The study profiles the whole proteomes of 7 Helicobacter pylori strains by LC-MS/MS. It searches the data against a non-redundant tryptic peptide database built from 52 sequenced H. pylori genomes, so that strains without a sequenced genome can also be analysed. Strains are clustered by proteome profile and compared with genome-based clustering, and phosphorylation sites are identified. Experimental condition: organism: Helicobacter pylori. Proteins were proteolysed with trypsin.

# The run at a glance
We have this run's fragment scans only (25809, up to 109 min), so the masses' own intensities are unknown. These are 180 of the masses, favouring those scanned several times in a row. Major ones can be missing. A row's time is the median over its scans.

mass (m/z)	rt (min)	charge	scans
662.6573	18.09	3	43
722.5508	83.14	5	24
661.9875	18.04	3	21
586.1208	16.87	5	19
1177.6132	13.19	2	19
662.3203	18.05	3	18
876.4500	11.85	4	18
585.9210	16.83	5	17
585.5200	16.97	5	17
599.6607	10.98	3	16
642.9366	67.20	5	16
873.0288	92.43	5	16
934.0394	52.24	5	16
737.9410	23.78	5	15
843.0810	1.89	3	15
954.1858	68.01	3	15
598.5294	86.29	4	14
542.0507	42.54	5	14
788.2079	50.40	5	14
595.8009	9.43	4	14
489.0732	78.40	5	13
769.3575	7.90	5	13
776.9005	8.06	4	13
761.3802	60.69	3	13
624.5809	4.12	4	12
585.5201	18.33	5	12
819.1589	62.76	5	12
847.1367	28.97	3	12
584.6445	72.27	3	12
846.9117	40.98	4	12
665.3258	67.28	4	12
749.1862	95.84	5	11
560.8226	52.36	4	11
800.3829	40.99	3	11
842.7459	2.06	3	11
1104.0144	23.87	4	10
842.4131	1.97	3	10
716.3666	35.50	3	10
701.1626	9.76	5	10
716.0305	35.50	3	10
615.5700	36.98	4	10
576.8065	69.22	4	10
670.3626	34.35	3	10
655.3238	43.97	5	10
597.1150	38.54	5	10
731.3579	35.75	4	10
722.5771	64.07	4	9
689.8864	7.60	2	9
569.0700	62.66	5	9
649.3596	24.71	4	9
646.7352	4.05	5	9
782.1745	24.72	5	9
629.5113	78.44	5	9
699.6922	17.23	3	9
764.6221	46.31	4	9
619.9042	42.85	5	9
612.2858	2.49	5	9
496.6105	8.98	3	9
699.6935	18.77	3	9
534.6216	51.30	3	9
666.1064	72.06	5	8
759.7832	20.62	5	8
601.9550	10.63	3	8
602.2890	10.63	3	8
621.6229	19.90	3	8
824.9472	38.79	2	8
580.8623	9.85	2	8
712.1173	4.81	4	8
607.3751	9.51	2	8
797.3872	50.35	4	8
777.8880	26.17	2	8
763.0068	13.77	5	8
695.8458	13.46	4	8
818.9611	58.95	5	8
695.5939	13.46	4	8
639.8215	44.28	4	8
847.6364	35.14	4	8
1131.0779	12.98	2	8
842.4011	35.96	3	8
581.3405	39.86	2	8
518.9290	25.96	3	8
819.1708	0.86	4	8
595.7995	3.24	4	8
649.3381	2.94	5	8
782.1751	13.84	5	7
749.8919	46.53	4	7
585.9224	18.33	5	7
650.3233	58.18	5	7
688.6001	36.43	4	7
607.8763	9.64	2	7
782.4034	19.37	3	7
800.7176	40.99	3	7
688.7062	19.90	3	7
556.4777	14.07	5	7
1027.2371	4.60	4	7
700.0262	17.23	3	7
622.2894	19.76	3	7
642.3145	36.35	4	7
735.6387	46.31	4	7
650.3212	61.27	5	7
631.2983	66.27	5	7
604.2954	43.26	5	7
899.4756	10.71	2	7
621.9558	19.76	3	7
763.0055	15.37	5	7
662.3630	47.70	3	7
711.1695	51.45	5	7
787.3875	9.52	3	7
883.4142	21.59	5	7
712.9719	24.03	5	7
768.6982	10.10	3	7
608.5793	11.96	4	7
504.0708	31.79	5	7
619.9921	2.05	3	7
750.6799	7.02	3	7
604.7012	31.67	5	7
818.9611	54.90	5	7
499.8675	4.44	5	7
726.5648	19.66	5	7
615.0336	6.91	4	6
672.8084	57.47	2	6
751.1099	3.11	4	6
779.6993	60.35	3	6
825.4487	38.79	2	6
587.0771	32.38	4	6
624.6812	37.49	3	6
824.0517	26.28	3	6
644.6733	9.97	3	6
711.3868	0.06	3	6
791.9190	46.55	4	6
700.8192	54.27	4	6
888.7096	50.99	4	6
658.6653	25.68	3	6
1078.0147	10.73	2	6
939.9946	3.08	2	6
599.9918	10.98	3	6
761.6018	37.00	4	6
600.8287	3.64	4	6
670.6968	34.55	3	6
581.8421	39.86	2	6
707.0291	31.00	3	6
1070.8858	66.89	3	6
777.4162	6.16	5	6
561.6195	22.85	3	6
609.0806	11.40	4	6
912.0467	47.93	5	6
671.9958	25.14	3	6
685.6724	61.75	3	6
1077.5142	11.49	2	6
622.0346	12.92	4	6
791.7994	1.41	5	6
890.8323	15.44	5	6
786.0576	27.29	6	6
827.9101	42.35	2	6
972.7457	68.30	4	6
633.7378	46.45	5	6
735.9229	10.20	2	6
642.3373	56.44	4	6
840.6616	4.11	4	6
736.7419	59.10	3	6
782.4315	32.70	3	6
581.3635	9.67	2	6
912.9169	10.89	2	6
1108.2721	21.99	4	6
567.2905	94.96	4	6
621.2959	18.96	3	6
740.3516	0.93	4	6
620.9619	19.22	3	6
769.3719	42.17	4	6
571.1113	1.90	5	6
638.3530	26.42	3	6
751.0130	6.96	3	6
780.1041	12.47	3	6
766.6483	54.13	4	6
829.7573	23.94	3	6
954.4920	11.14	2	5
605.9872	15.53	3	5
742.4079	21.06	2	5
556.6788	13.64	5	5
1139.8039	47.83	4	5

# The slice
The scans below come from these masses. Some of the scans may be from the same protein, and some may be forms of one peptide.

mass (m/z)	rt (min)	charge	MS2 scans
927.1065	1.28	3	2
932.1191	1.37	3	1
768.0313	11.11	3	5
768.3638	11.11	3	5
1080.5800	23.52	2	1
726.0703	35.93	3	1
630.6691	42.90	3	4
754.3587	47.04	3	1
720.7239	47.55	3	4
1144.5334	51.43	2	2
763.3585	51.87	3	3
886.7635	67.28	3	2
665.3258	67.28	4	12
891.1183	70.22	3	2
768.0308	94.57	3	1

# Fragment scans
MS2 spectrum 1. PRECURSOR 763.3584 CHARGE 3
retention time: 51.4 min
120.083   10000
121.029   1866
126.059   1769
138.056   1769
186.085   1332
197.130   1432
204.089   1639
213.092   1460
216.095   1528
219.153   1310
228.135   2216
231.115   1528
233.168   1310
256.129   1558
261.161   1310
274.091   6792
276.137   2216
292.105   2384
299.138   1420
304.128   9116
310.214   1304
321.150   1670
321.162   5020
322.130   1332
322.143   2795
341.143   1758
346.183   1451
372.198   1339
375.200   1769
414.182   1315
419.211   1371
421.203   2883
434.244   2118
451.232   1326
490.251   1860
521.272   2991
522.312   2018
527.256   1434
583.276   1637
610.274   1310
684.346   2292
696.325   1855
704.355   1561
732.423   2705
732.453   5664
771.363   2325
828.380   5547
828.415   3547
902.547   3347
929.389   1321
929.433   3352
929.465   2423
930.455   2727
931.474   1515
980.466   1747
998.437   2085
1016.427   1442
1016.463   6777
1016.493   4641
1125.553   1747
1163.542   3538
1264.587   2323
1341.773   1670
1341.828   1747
Proposed sequence: SSFVQFLTNTFSTGSYNLM(+15.99)K (99%)
Labelled peaks:
ion	m/z
F immonium	120.08
y2-H2O	276.14
b3-H2O	304.13
b3	322.14
int(FVQ)	375.20
b4	421.20
y4	521.27
y5	684.35
b6	696.33
y6	771.36
y7	828.38
y8	929.43
y9-H2O	998.44
y9	1016.46
b10	1125.55
y10	1163.54
y11	1264.59

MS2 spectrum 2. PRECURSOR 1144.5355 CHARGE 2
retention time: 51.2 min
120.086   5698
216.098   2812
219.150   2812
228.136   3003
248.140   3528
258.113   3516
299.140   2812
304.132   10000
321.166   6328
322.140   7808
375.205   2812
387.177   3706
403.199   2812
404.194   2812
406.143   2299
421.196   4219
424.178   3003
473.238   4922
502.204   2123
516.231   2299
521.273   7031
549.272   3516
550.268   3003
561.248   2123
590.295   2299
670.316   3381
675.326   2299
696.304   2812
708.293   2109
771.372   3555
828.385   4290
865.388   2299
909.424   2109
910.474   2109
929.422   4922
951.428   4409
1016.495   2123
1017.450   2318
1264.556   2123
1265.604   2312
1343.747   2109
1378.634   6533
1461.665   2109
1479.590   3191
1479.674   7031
The same neutral mass as scan 1, at another charge and at about the same time. Recurring here: that scan's b3, y4, y6, y7 and y8.
Proposed sequence: SSFVQFLTNTFSTGSYNLM(+15.99)K (90%)
Labelled peaks:
ion	m/z
b3-H2O	304.13
b3	322.14
int(FVQ)	375.21
b4-H2O	403.20
y4	521.27
b5	549.27
y6	771.37
y7	828.39
b8	910.47
y8	929.42
y12	1378.63
y13-H2O	1461.67
y13	1479.67

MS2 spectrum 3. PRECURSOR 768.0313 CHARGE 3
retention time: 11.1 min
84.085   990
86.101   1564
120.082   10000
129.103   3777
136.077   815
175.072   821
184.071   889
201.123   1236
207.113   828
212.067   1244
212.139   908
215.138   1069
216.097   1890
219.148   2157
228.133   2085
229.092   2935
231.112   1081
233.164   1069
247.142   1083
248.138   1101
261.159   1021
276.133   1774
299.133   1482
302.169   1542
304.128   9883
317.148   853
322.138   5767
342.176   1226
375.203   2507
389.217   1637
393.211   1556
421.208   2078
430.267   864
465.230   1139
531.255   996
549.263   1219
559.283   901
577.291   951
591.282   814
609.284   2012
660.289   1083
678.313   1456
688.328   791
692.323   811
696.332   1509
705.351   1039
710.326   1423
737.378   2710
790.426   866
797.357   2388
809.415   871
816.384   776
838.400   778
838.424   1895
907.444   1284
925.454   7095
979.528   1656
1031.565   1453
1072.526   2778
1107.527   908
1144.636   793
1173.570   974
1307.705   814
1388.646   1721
Proposed sequence: SSFVQFLTNTFSTGSYQLM(+15.99)K (90%)
Labelled peaks:
ion	m/z
F immonium	120.08
y1-H2O	129.10
Y immonium	136.08
b2	175.07
b3-H2O	304.13
b3	322.14
int(FVQ)	375.20
y3-H2O	389.22
a4	393.21
b4	421.21
b5-H2O	531.26
b5	549.26
b6-H2O	678.31
b6	696.33
b7	809.42
b10-H2O	1107.53

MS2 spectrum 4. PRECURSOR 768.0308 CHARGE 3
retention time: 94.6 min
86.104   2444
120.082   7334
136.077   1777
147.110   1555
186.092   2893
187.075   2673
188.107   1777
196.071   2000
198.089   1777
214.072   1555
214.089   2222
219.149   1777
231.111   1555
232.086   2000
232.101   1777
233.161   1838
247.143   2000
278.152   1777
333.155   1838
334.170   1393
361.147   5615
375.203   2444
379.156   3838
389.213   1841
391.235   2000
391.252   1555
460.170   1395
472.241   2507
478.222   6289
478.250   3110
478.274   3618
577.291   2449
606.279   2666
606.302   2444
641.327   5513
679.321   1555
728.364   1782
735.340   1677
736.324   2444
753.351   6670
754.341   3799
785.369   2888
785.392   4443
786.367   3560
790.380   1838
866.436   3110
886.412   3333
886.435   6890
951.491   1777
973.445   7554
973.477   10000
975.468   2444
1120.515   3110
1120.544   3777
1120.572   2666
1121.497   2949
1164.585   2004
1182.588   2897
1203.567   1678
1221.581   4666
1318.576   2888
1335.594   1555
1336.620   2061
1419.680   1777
Proposed sequence: (+57.02)-SSFVQFLTNTFSTGSYSLMK (65%)
Labelled peaks:
ion	m/z
F immonium	120.08
Y immonium	136.08
int(FV-CO)	219.15
int(FV)	247.14
y2	278.15
b3-H2O	361.15
int(FVQ)	375.20
b3	379.16
y3	391.24
b4	478.22
y4	478.27
b5	606.28
y5	641.33
y6	728.36
b6-H2O	735.34
b6-NH3	736.32
b6	753.35
y7	785.39
b7	866.44
y8	886.44
y9	973.48
y10	1120.54
b10-H2O	1164.59
b10	1182.59
y11-H2O	1203.57
y11	1221.58
y12-NH3	1318.58

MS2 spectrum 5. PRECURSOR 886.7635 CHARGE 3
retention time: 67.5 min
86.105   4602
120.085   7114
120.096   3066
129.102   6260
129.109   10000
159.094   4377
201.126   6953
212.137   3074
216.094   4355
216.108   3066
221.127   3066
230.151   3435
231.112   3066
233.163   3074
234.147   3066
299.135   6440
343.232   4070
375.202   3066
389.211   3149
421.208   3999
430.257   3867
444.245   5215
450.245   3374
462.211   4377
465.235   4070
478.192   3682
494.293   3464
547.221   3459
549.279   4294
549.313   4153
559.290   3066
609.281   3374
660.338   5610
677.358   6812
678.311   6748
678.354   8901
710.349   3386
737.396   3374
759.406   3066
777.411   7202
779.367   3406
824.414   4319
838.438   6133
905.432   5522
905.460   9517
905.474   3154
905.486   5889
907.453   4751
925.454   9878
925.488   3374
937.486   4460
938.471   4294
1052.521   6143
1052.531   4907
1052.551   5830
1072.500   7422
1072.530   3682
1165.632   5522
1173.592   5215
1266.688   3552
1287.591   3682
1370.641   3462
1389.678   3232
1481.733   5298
Against scan 3, the neutral mass is about 356.20 Da heavier. Shifted by that mass: that scan's b4 to 777.41 (b7 here), b5 to 905.47 (b8 here), b6 to 1052.55 (b9 here), b7 to 1165.63 (b10 here).
Proposed sequence: DIKSSFVQFLTNTFSTGSYQLM(+15.99)K (90%)
Labelled peaks:
ion	m/z
y1-H2O	129.10
a2	201.13
y2-CH4SO	230.15
int(FVQ)	375.20
b7 2+	389.21
int(SSFV)	421.21
b4	444.25
b6-H2O	660.34
b6	678.35
b7-H2O	759.41
b7	777.41
y7-H2O	824.41
b8	905.47
y8-H2O	925.45
b17 2+	937.49
b9	1052.55
b10	1165.63
b11	1266.69

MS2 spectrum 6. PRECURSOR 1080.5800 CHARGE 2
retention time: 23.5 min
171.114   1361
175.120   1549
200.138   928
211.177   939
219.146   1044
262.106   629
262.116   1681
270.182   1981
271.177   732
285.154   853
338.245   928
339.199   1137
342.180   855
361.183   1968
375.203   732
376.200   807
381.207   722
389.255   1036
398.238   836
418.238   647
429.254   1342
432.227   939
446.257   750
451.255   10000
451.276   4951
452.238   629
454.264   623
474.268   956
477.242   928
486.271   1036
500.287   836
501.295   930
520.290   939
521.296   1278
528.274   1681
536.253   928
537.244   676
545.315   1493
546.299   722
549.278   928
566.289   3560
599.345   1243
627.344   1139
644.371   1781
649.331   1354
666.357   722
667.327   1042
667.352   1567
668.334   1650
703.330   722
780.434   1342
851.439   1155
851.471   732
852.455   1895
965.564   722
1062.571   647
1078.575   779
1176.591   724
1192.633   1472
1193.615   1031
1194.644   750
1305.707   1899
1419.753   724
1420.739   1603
Proposed sequence: VAVFNLPNLNNLAITS(+27.99)YIR (70%) or VAVFNLPNLNNLAITS(+27.99)YLR (15%)
Mass alone cannot separate the I and L versions.
Labelled peaks (top candidate):
ion	m/z
b2	171.11
y1	175.12
b3	270.18
y2-NH3	271.18
int(NLN)	342.18
int(FNL)	375.20
int(AVFN)	432.23
int(VFNL)	474.27
y4	566.29
b6-NH3	627.34
b6	644.37
y5-H2O	649.33
int(PNLNNL)	666.36
y5	667.35
y6	780.43
y7	851.47
y9	1078.58
y10	1192.63
y11	1305.71
y12	1419.75

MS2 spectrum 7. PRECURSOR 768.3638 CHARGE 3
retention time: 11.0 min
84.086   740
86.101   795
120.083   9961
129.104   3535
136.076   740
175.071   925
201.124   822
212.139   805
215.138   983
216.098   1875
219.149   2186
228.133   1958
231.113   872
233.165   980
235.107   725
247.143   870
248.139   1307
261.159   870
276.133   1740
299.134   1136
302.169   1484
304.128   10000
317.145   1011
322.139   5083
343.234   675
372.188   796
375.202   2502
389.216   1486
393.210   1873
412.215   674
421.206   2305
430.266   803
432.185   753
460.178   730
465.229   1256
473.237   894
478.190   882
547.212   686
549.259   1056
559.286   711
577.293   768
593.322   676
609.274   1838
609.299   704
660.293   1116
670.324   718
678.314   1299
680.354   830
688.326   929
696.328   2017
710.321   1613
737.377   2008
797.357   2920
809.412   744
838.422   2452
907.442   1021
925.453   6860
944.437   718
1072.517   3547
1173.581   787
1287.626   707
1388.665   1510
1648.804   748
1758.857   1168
Proposed sequence: SSFVQFLTNTFSTGSYQLM(+15.99)K via the M+1 peak (40%) or SSFVQFLTNTFSTGSYQ(+0.98)LM(+15.99)K (20%)
Either deamidation, or the instrument picked a heavier isotope.
Labelled peaks (top candidate):
ion	m/z
F immonium	120.08
Y immonium	136.08
b2	175.07
y2-H2O	276.13
int(TNT-H2O)	299.13
b3-H2O	304.13
int(TNT)	317.15
b3	322.14
int(FVQ)	375.20
y3-H2O	389.22
a4	393.21
b4	421.21
b5	549.26
b6-H2O	678.31
b6	696.33
b7	809.41
y8-H2O	925.45

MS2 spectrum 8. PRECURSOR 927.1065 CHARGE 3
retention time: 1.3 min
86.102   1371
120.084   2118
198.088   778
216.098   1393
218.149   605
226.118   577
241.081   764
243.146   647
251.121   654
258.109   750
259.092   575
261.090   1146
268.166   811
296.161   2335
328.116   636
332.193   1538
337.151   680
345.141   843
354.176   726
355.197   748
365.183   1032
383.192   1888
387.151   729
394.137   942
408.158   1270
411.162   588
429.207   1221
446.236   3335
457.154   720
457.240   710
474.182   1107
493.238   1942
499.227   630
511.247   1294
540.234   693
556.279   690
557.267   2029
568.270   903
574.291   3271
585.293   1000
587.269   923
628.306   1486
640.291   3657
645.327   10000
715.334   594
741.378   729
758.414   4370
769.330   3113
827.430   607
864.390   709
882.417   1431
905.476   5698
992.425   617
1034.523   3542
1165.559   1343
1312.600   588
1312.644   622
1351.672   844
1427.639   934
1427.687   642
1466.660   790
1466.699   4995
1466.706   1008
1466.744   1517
Proposed sequence: QALSQEEIQNKVDFMEMLAQNNAK (90%)
Labelled peaks:
ion	m/z
int(SQ-H2O)	198.09
int(SQ)	216.10
y2	218.15
int(EE-H2O)	241.08
int(NK)	243.15
int(QE)	258.11
int(EE)	259.09
int(ME)	261.09
b3-NH3	296.16
y3	332.19
int(SQE)	345.14
b4-NH3	383.19
int(QEE)	387.15
int(FME)	408.16
y4-NH3	429.21
y4	446.24
int(NKVD)	457.24
int(SQEE)	474.18
b5-NH3	511.25
y5-NH3	557.27
y5	574.29
y6-NH3	628.31
b6-NH3	640.29
y6	645.33
y7-NH3	741.38
y7	758.41
b7-NH3	769.33
b8-NH3	882.42
b12-NH3	1351.67
b13-NH3	1466.71

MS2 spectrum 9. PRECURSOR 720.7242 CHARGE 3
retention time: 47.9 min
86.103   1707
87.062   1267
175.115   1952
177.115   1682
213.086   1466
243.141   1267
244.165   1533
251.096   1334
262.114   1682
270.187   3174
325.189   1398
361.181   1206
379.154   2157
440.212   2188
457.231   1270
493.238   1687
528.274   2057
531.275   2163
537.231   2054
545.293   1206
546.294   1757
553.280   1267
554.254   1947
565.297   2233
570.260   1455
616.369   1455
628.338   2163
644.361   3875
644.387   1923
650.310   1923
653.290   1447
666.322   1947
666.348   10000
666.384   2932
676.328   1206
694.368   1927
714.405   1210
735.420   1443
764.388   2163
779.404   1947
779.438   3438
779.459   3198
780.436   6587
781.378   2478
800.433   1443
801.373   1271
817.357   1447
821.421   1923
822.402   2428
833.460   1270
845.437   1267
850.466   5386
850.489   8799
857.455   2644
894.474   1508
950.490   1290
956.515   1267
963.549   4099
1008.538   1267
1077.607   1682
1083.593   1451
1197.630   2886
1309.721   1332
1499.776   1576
Proposed sequence: VAVFNLPDLNNLAITNYIR (65%) or VAVFDLPNLNNLAITNYIR (20%)
Another sequence also explains some of the peaks.
Labelled peaks (top candidate):
ion	m/z
int(NLP)	325.19
int(NLPD)	440.21
int(PDLNN)	554.25
y11-NH3 2+	644.36
b6	644.39
y5	666.35
y6	779.44
y7-NH3	833.46
y7	850.49
y8	963.55
y9	1077.61
b10	1083.59
b11	1197.63
y13-NH3	1499.78

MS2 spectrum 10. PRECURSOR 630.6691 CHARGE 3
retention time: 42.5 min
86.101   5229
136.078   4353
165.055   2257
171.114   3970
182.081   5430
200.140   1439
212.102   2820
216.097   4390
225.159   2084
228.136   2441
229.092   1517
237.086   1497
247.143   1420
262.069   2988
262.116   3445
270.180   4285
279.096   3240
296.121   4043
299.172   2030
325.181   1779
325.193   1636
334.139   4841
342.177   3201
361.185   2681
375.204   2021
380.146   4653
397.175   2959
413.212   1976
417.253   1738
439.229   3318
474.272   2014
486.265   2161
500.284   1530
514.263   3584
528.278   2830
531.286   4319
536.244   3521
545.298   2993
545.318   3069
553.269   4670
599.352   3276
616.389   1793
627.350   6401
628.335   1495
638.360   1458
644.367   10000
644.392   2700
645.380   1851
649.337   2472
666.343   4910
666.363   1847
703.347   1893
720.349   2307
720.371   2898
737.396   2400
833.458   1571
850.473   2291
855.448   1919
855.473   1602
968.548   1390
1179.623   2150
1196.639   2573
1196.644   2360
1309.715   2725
Proposed sequence: VAVFNLPNLNNLAITNY (99%)
Labelled peaks:
ion	m/z
Y immonium	136.08
b2	171.11
y1	182.08
b3	270.18
y2-NH3	279.10
y2	296.12
int(NLA)	299.17
int(NLN)	342.18
int(VFN)	361.19
int(FNL)	375.20
y3-NH3	380.15
y3	397.18
int(NNLA)	413.21
b4	417.25
int(NLPN)	439.23
int(VFNL)	474.27
b5-NH3	514.26
b5	531.29
int(PNLNN)	553.27
b6-NH3	627.35
b6	644.37
b8	855.47
b9	968.55
b11-NH3	1179.62
b11	1196.64
b12	1309.72

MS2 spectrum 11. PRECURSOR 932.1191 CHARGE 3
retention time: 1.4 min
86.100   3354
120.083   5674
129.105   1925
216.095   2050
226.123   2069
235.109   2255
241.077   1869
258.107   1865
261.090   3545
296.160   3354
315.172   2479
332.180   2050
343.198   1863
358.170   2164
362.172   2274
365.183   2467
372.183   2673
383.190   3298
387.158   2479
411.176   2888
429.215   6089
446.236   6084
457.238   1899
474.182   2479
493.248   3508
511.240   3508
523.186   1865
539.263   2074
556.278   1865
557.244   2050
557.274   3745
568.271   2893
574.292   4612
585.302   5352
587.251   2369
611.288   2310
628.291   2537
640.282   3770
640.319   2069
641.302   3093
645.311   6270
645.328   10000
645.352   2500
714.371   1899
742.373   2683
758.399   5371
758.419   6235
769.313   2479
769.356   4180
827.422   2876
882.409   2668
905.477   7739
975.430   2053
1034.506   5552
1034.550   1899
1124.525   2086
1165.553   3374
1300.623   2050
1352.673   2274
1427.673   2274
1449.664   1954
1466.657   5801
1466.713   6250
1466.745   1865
Proposed sequence: QALSQEEIQN(-17.03)KVDFM(+15.99)EFLAKNNAK (10%) or Q(-17.03)ALSQEEIQNKVDFM(+15.99)EFLAKNNAK (10%) or QALSQEEIQ(-17.03)NKVDFM(+15.99)EFLAKNNAK (5%)
Too few site-determining ions to place the modification firmly.
Labelled peaks (top candidate):
ion	m/z
F immonium	120.08
b3-NH3	296.16
y3-NH3	315.17
int(KVD)	343.20
int(VDF)	362.17
b4-NH3	383.19
y4-NH3	429.22
y4	446.24
int(SQEE)	474.18
b6-NH3	640.28
y14-NH3 2+	827.42
b8-NH3	882.41
y9	1034.55
b10	1124.53
b13-NH3	1449.66
b13	1466.71

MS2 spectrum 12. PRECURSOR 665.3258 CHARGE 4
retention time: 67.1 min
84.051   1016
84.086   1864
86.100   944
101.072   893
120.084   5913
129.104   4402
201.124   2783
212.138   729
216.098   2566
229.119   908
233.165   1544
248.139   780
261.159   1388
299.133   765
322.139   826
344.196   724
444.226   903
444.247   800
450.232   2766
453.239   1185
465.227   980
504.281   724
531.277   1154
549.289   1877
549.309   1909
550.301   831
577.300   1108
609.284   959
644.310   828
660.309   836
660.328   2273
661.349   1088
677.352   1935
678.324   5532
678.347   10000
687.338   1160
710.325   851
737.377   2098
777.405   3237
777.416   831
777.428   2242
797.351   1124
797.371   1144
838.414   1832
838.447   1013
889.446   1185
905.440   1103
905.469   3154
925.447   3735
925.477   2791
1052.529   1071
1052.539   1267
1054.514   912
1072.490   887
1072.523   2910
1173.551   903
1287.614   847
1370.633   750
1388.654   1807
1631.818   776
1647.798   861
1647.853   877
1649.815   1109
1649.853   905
The same neutral mass as scan 5, in a different charge state and at about the same time. Shared peaks include scan 5's b4, b6, b7, b8 and b9.
Proposed sequence: DIKSSFVQFLTNTFSTGSYQLM(+15.99)K (90%)
Labelled peaks:
ion	m/z
Q immonium	101.07
F immonium	120.08
y1-H2O	129.10
a2	201.12
b2	229.12
int(SSF)	322.14
b4	444.25
int(KSSF)	450.23
b8 2+	453.24
b5	531.28
b6-H2O	660.33
b6	678.35
b7	777.42
b8	905.47
y8-H2O	925.45
b9	1052.54

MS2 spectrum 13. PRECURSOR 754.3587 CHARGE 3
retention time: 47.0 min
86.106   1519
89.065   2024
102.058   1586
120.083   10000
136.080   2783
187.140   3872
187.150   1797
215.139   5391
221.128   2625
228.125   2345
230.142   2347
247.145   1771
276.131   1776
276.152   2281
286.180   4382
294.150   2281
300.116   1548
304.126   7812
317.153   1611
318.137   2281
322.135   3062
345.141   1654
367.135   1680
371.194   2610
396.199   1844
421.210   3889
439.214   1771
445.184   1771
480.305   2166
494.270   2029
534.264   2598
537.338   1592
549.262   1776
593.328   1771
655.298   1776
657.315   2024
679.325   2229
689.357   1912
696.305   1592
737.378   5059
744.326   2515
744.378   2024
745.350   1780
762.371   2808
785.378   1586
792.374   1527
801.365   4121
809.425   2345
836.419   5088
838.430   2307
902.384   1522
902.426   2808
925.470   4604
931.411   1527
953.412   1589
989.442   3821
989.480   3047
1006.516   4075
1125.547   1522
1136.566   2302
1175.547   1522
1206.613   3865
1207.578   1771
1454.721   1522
Proposed sequence: SSFVQFLTNTFSTGSYSLM(+15.99)K (99%)
Labelled peaks:
ion	m/z
F immonium	120.08
y2	294.15
b3-H2O	304.13
b3	322.14
b4	421.21
y4	494.27
b5	549.26
y5-CH4SO	593.33
y5	657.32
y7-CH4SO	737.38
b7	809.43
y8-CH4SO	838.43
y8	902.43
y9	989.48
b9-H2O	1006.52
b10	1125.55

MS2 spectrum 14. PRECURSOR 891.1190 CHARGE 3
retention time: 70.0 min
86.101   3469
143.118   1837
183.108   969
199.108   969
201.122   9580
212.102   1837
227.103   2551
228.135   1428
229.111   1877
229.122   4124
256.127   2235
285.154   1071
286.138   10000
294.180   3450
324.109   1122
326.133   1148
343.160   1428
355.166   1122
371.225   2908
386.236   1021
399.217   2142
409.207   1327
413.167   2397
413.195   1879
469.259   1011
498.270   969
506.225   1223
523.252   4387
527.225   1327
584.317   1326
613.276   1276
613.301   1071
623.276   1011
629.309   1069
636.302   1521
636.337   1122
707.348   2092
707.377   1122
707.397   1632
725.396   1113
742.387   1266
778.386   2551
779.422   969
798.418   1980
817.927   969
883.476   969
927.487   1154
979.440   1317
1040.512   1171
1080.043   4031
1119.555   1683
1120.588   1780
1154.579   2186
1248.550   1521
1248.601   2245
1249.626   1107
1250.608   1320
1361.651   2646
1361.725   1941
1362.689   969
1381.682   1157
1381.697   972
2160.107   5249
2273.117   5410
Proposed sequence: DLNINPEWISKIENLNAALNDFK (90%)
Labelled peaks:
ion	m/z
a2	201.12
b2	229.12
y2	294.18
b3-NH3	326.13
b3	343.16
y3	409.21
y4-NH3	506.23
y4	523.25
int(NPEW)	527.23
int(PEWIS)	613.30
y5	636.34
y6	707.38
b7-H2O	778.39
y11	1248.60
y12	1361.73

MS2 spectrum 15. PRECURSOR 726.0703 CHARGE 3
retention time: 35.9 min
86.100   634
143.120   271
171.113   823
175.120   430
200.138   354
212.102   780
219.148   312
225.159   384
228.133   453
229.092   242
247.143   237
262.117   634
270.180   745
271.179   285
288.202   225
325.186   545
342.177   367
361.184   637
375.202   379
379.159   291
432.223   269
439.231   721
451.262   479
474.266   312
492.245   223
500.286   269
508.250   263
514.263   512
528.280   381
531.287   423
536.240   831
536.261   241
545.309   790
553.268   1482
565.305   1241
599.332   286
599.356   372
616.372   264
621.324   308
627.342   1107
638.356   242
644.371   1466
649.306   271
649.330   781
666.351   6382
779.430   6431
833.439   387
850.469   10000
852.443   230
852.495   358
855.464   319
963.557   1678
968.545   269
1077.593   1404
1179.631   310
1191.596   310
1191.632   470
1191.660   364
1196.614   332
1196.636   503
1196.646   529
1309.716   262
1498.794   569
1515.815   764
Proposed sequence: VAIFNLPNLNNLAITNYIR via the M+3 peak (50%) or VAIFNLPNLNNLAITNYLR via the M+3 peak (50%)
Mass alone cannot separate the I and L versions.
Labelled peaks (top candidate):
ion	m/z
a2	143.12
b2	171.11
y1	175.12
int(NL-CO)	200.14
int(PN)	212.10
int(NL)	228.13
int(NN)	229.09
int(FN)	262.12
y2-NH3	271.18
y2	288.20
int(NLP)	325.19
int(NLN)	342.18
int(IFN)	375.20
int(TNY)	379.16
y3	451.26
int(ITNY)	492.25
b5-NH3	528.28
b5	545.31
int(PNLNN)	553.27
y4	565.31
y5-NH3	649.33
y5	666.35
y6	779.43
y7-NH3	833.44
y7	850.47
b8-NH3	852.44
y8	963.56
y9	1077.59
y10	1191.66
y13-NH3	1498.79
y13	1515.82

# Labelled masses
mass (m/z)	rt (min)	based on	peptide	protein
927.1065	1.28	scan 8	QALSQEEIQNKVDFMEMLAQNNAK	a variant or close relative of cagA
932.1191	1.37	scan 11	QALSQEEIQN(-17.03)KVDFM(+15.99)EFLAKNNAK (only a guess)	a variant or close relative of cagA, if the peptide is right
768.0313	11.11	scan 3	SSFVQFLTNTFSTGSYQLM(+15.99)K	a variant or close relative of cagA
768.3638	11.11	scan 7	SSFVQFLTNTFSTGSYQLM(+15.99)K via the M+1 peak (only a guess)	a variant or close relative of cagA, if the peptide is right
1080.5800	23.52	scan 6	VAVFNLPNLNNLAITS(+27.99)YIR (I or L uncertain)	a variant or close relative of cagA
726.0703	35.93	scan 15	VAIFNLPNLNNLAITNYIR via the M+3 peak (I or L uncertain)	a variant or close relative of cagA
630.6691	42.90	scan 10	VAVFNLPNLNNLAITNY	cagA
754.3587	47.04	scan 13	SSFVQFLTNTFSTGSYSLM(+15.99)K	a variant or close relative of cagA
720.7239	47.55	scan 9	VAVFNLPDLNNLAITNYIR (uncertain)	cagA (or a close relative), if the peptide is right
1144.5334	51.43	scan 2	SSFVQFLTNTFSTGSYNLM(+15.99)K	a variant or close relative of cagA
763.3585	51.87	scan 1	SSFVQFLTNTFSTGSYNLM(+15.99)K	a variant or close relative of cagA
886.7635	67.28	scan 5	DIKSSFVQFLTNTFSTGSYQLM(+15.99)K	a variant or close relative of cagA
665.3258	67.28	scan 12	DIKSSFVQFLTNTFSTGSYQLM(+15.99)K	a variant or close relative of cagA
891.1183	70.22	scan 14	DLNINPEWISKIENLNAALNDFK	a variant or close relative of cagA
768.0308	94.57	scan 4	(+57.02)-SSFVQFLTNTFSTGSYSLMK (uncertain)	a variant or close relative of cagA, if the peptide is right

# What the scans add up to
- Scans 1, 2, 3, 5, 6, 8, 10, 12, 13, 14 and 15: 9 peptides of Cag pathogenicity island protein (cagA, Q8KZI6) or of its close relatives. Scans 4, 7, 9 and 11 may belong here too.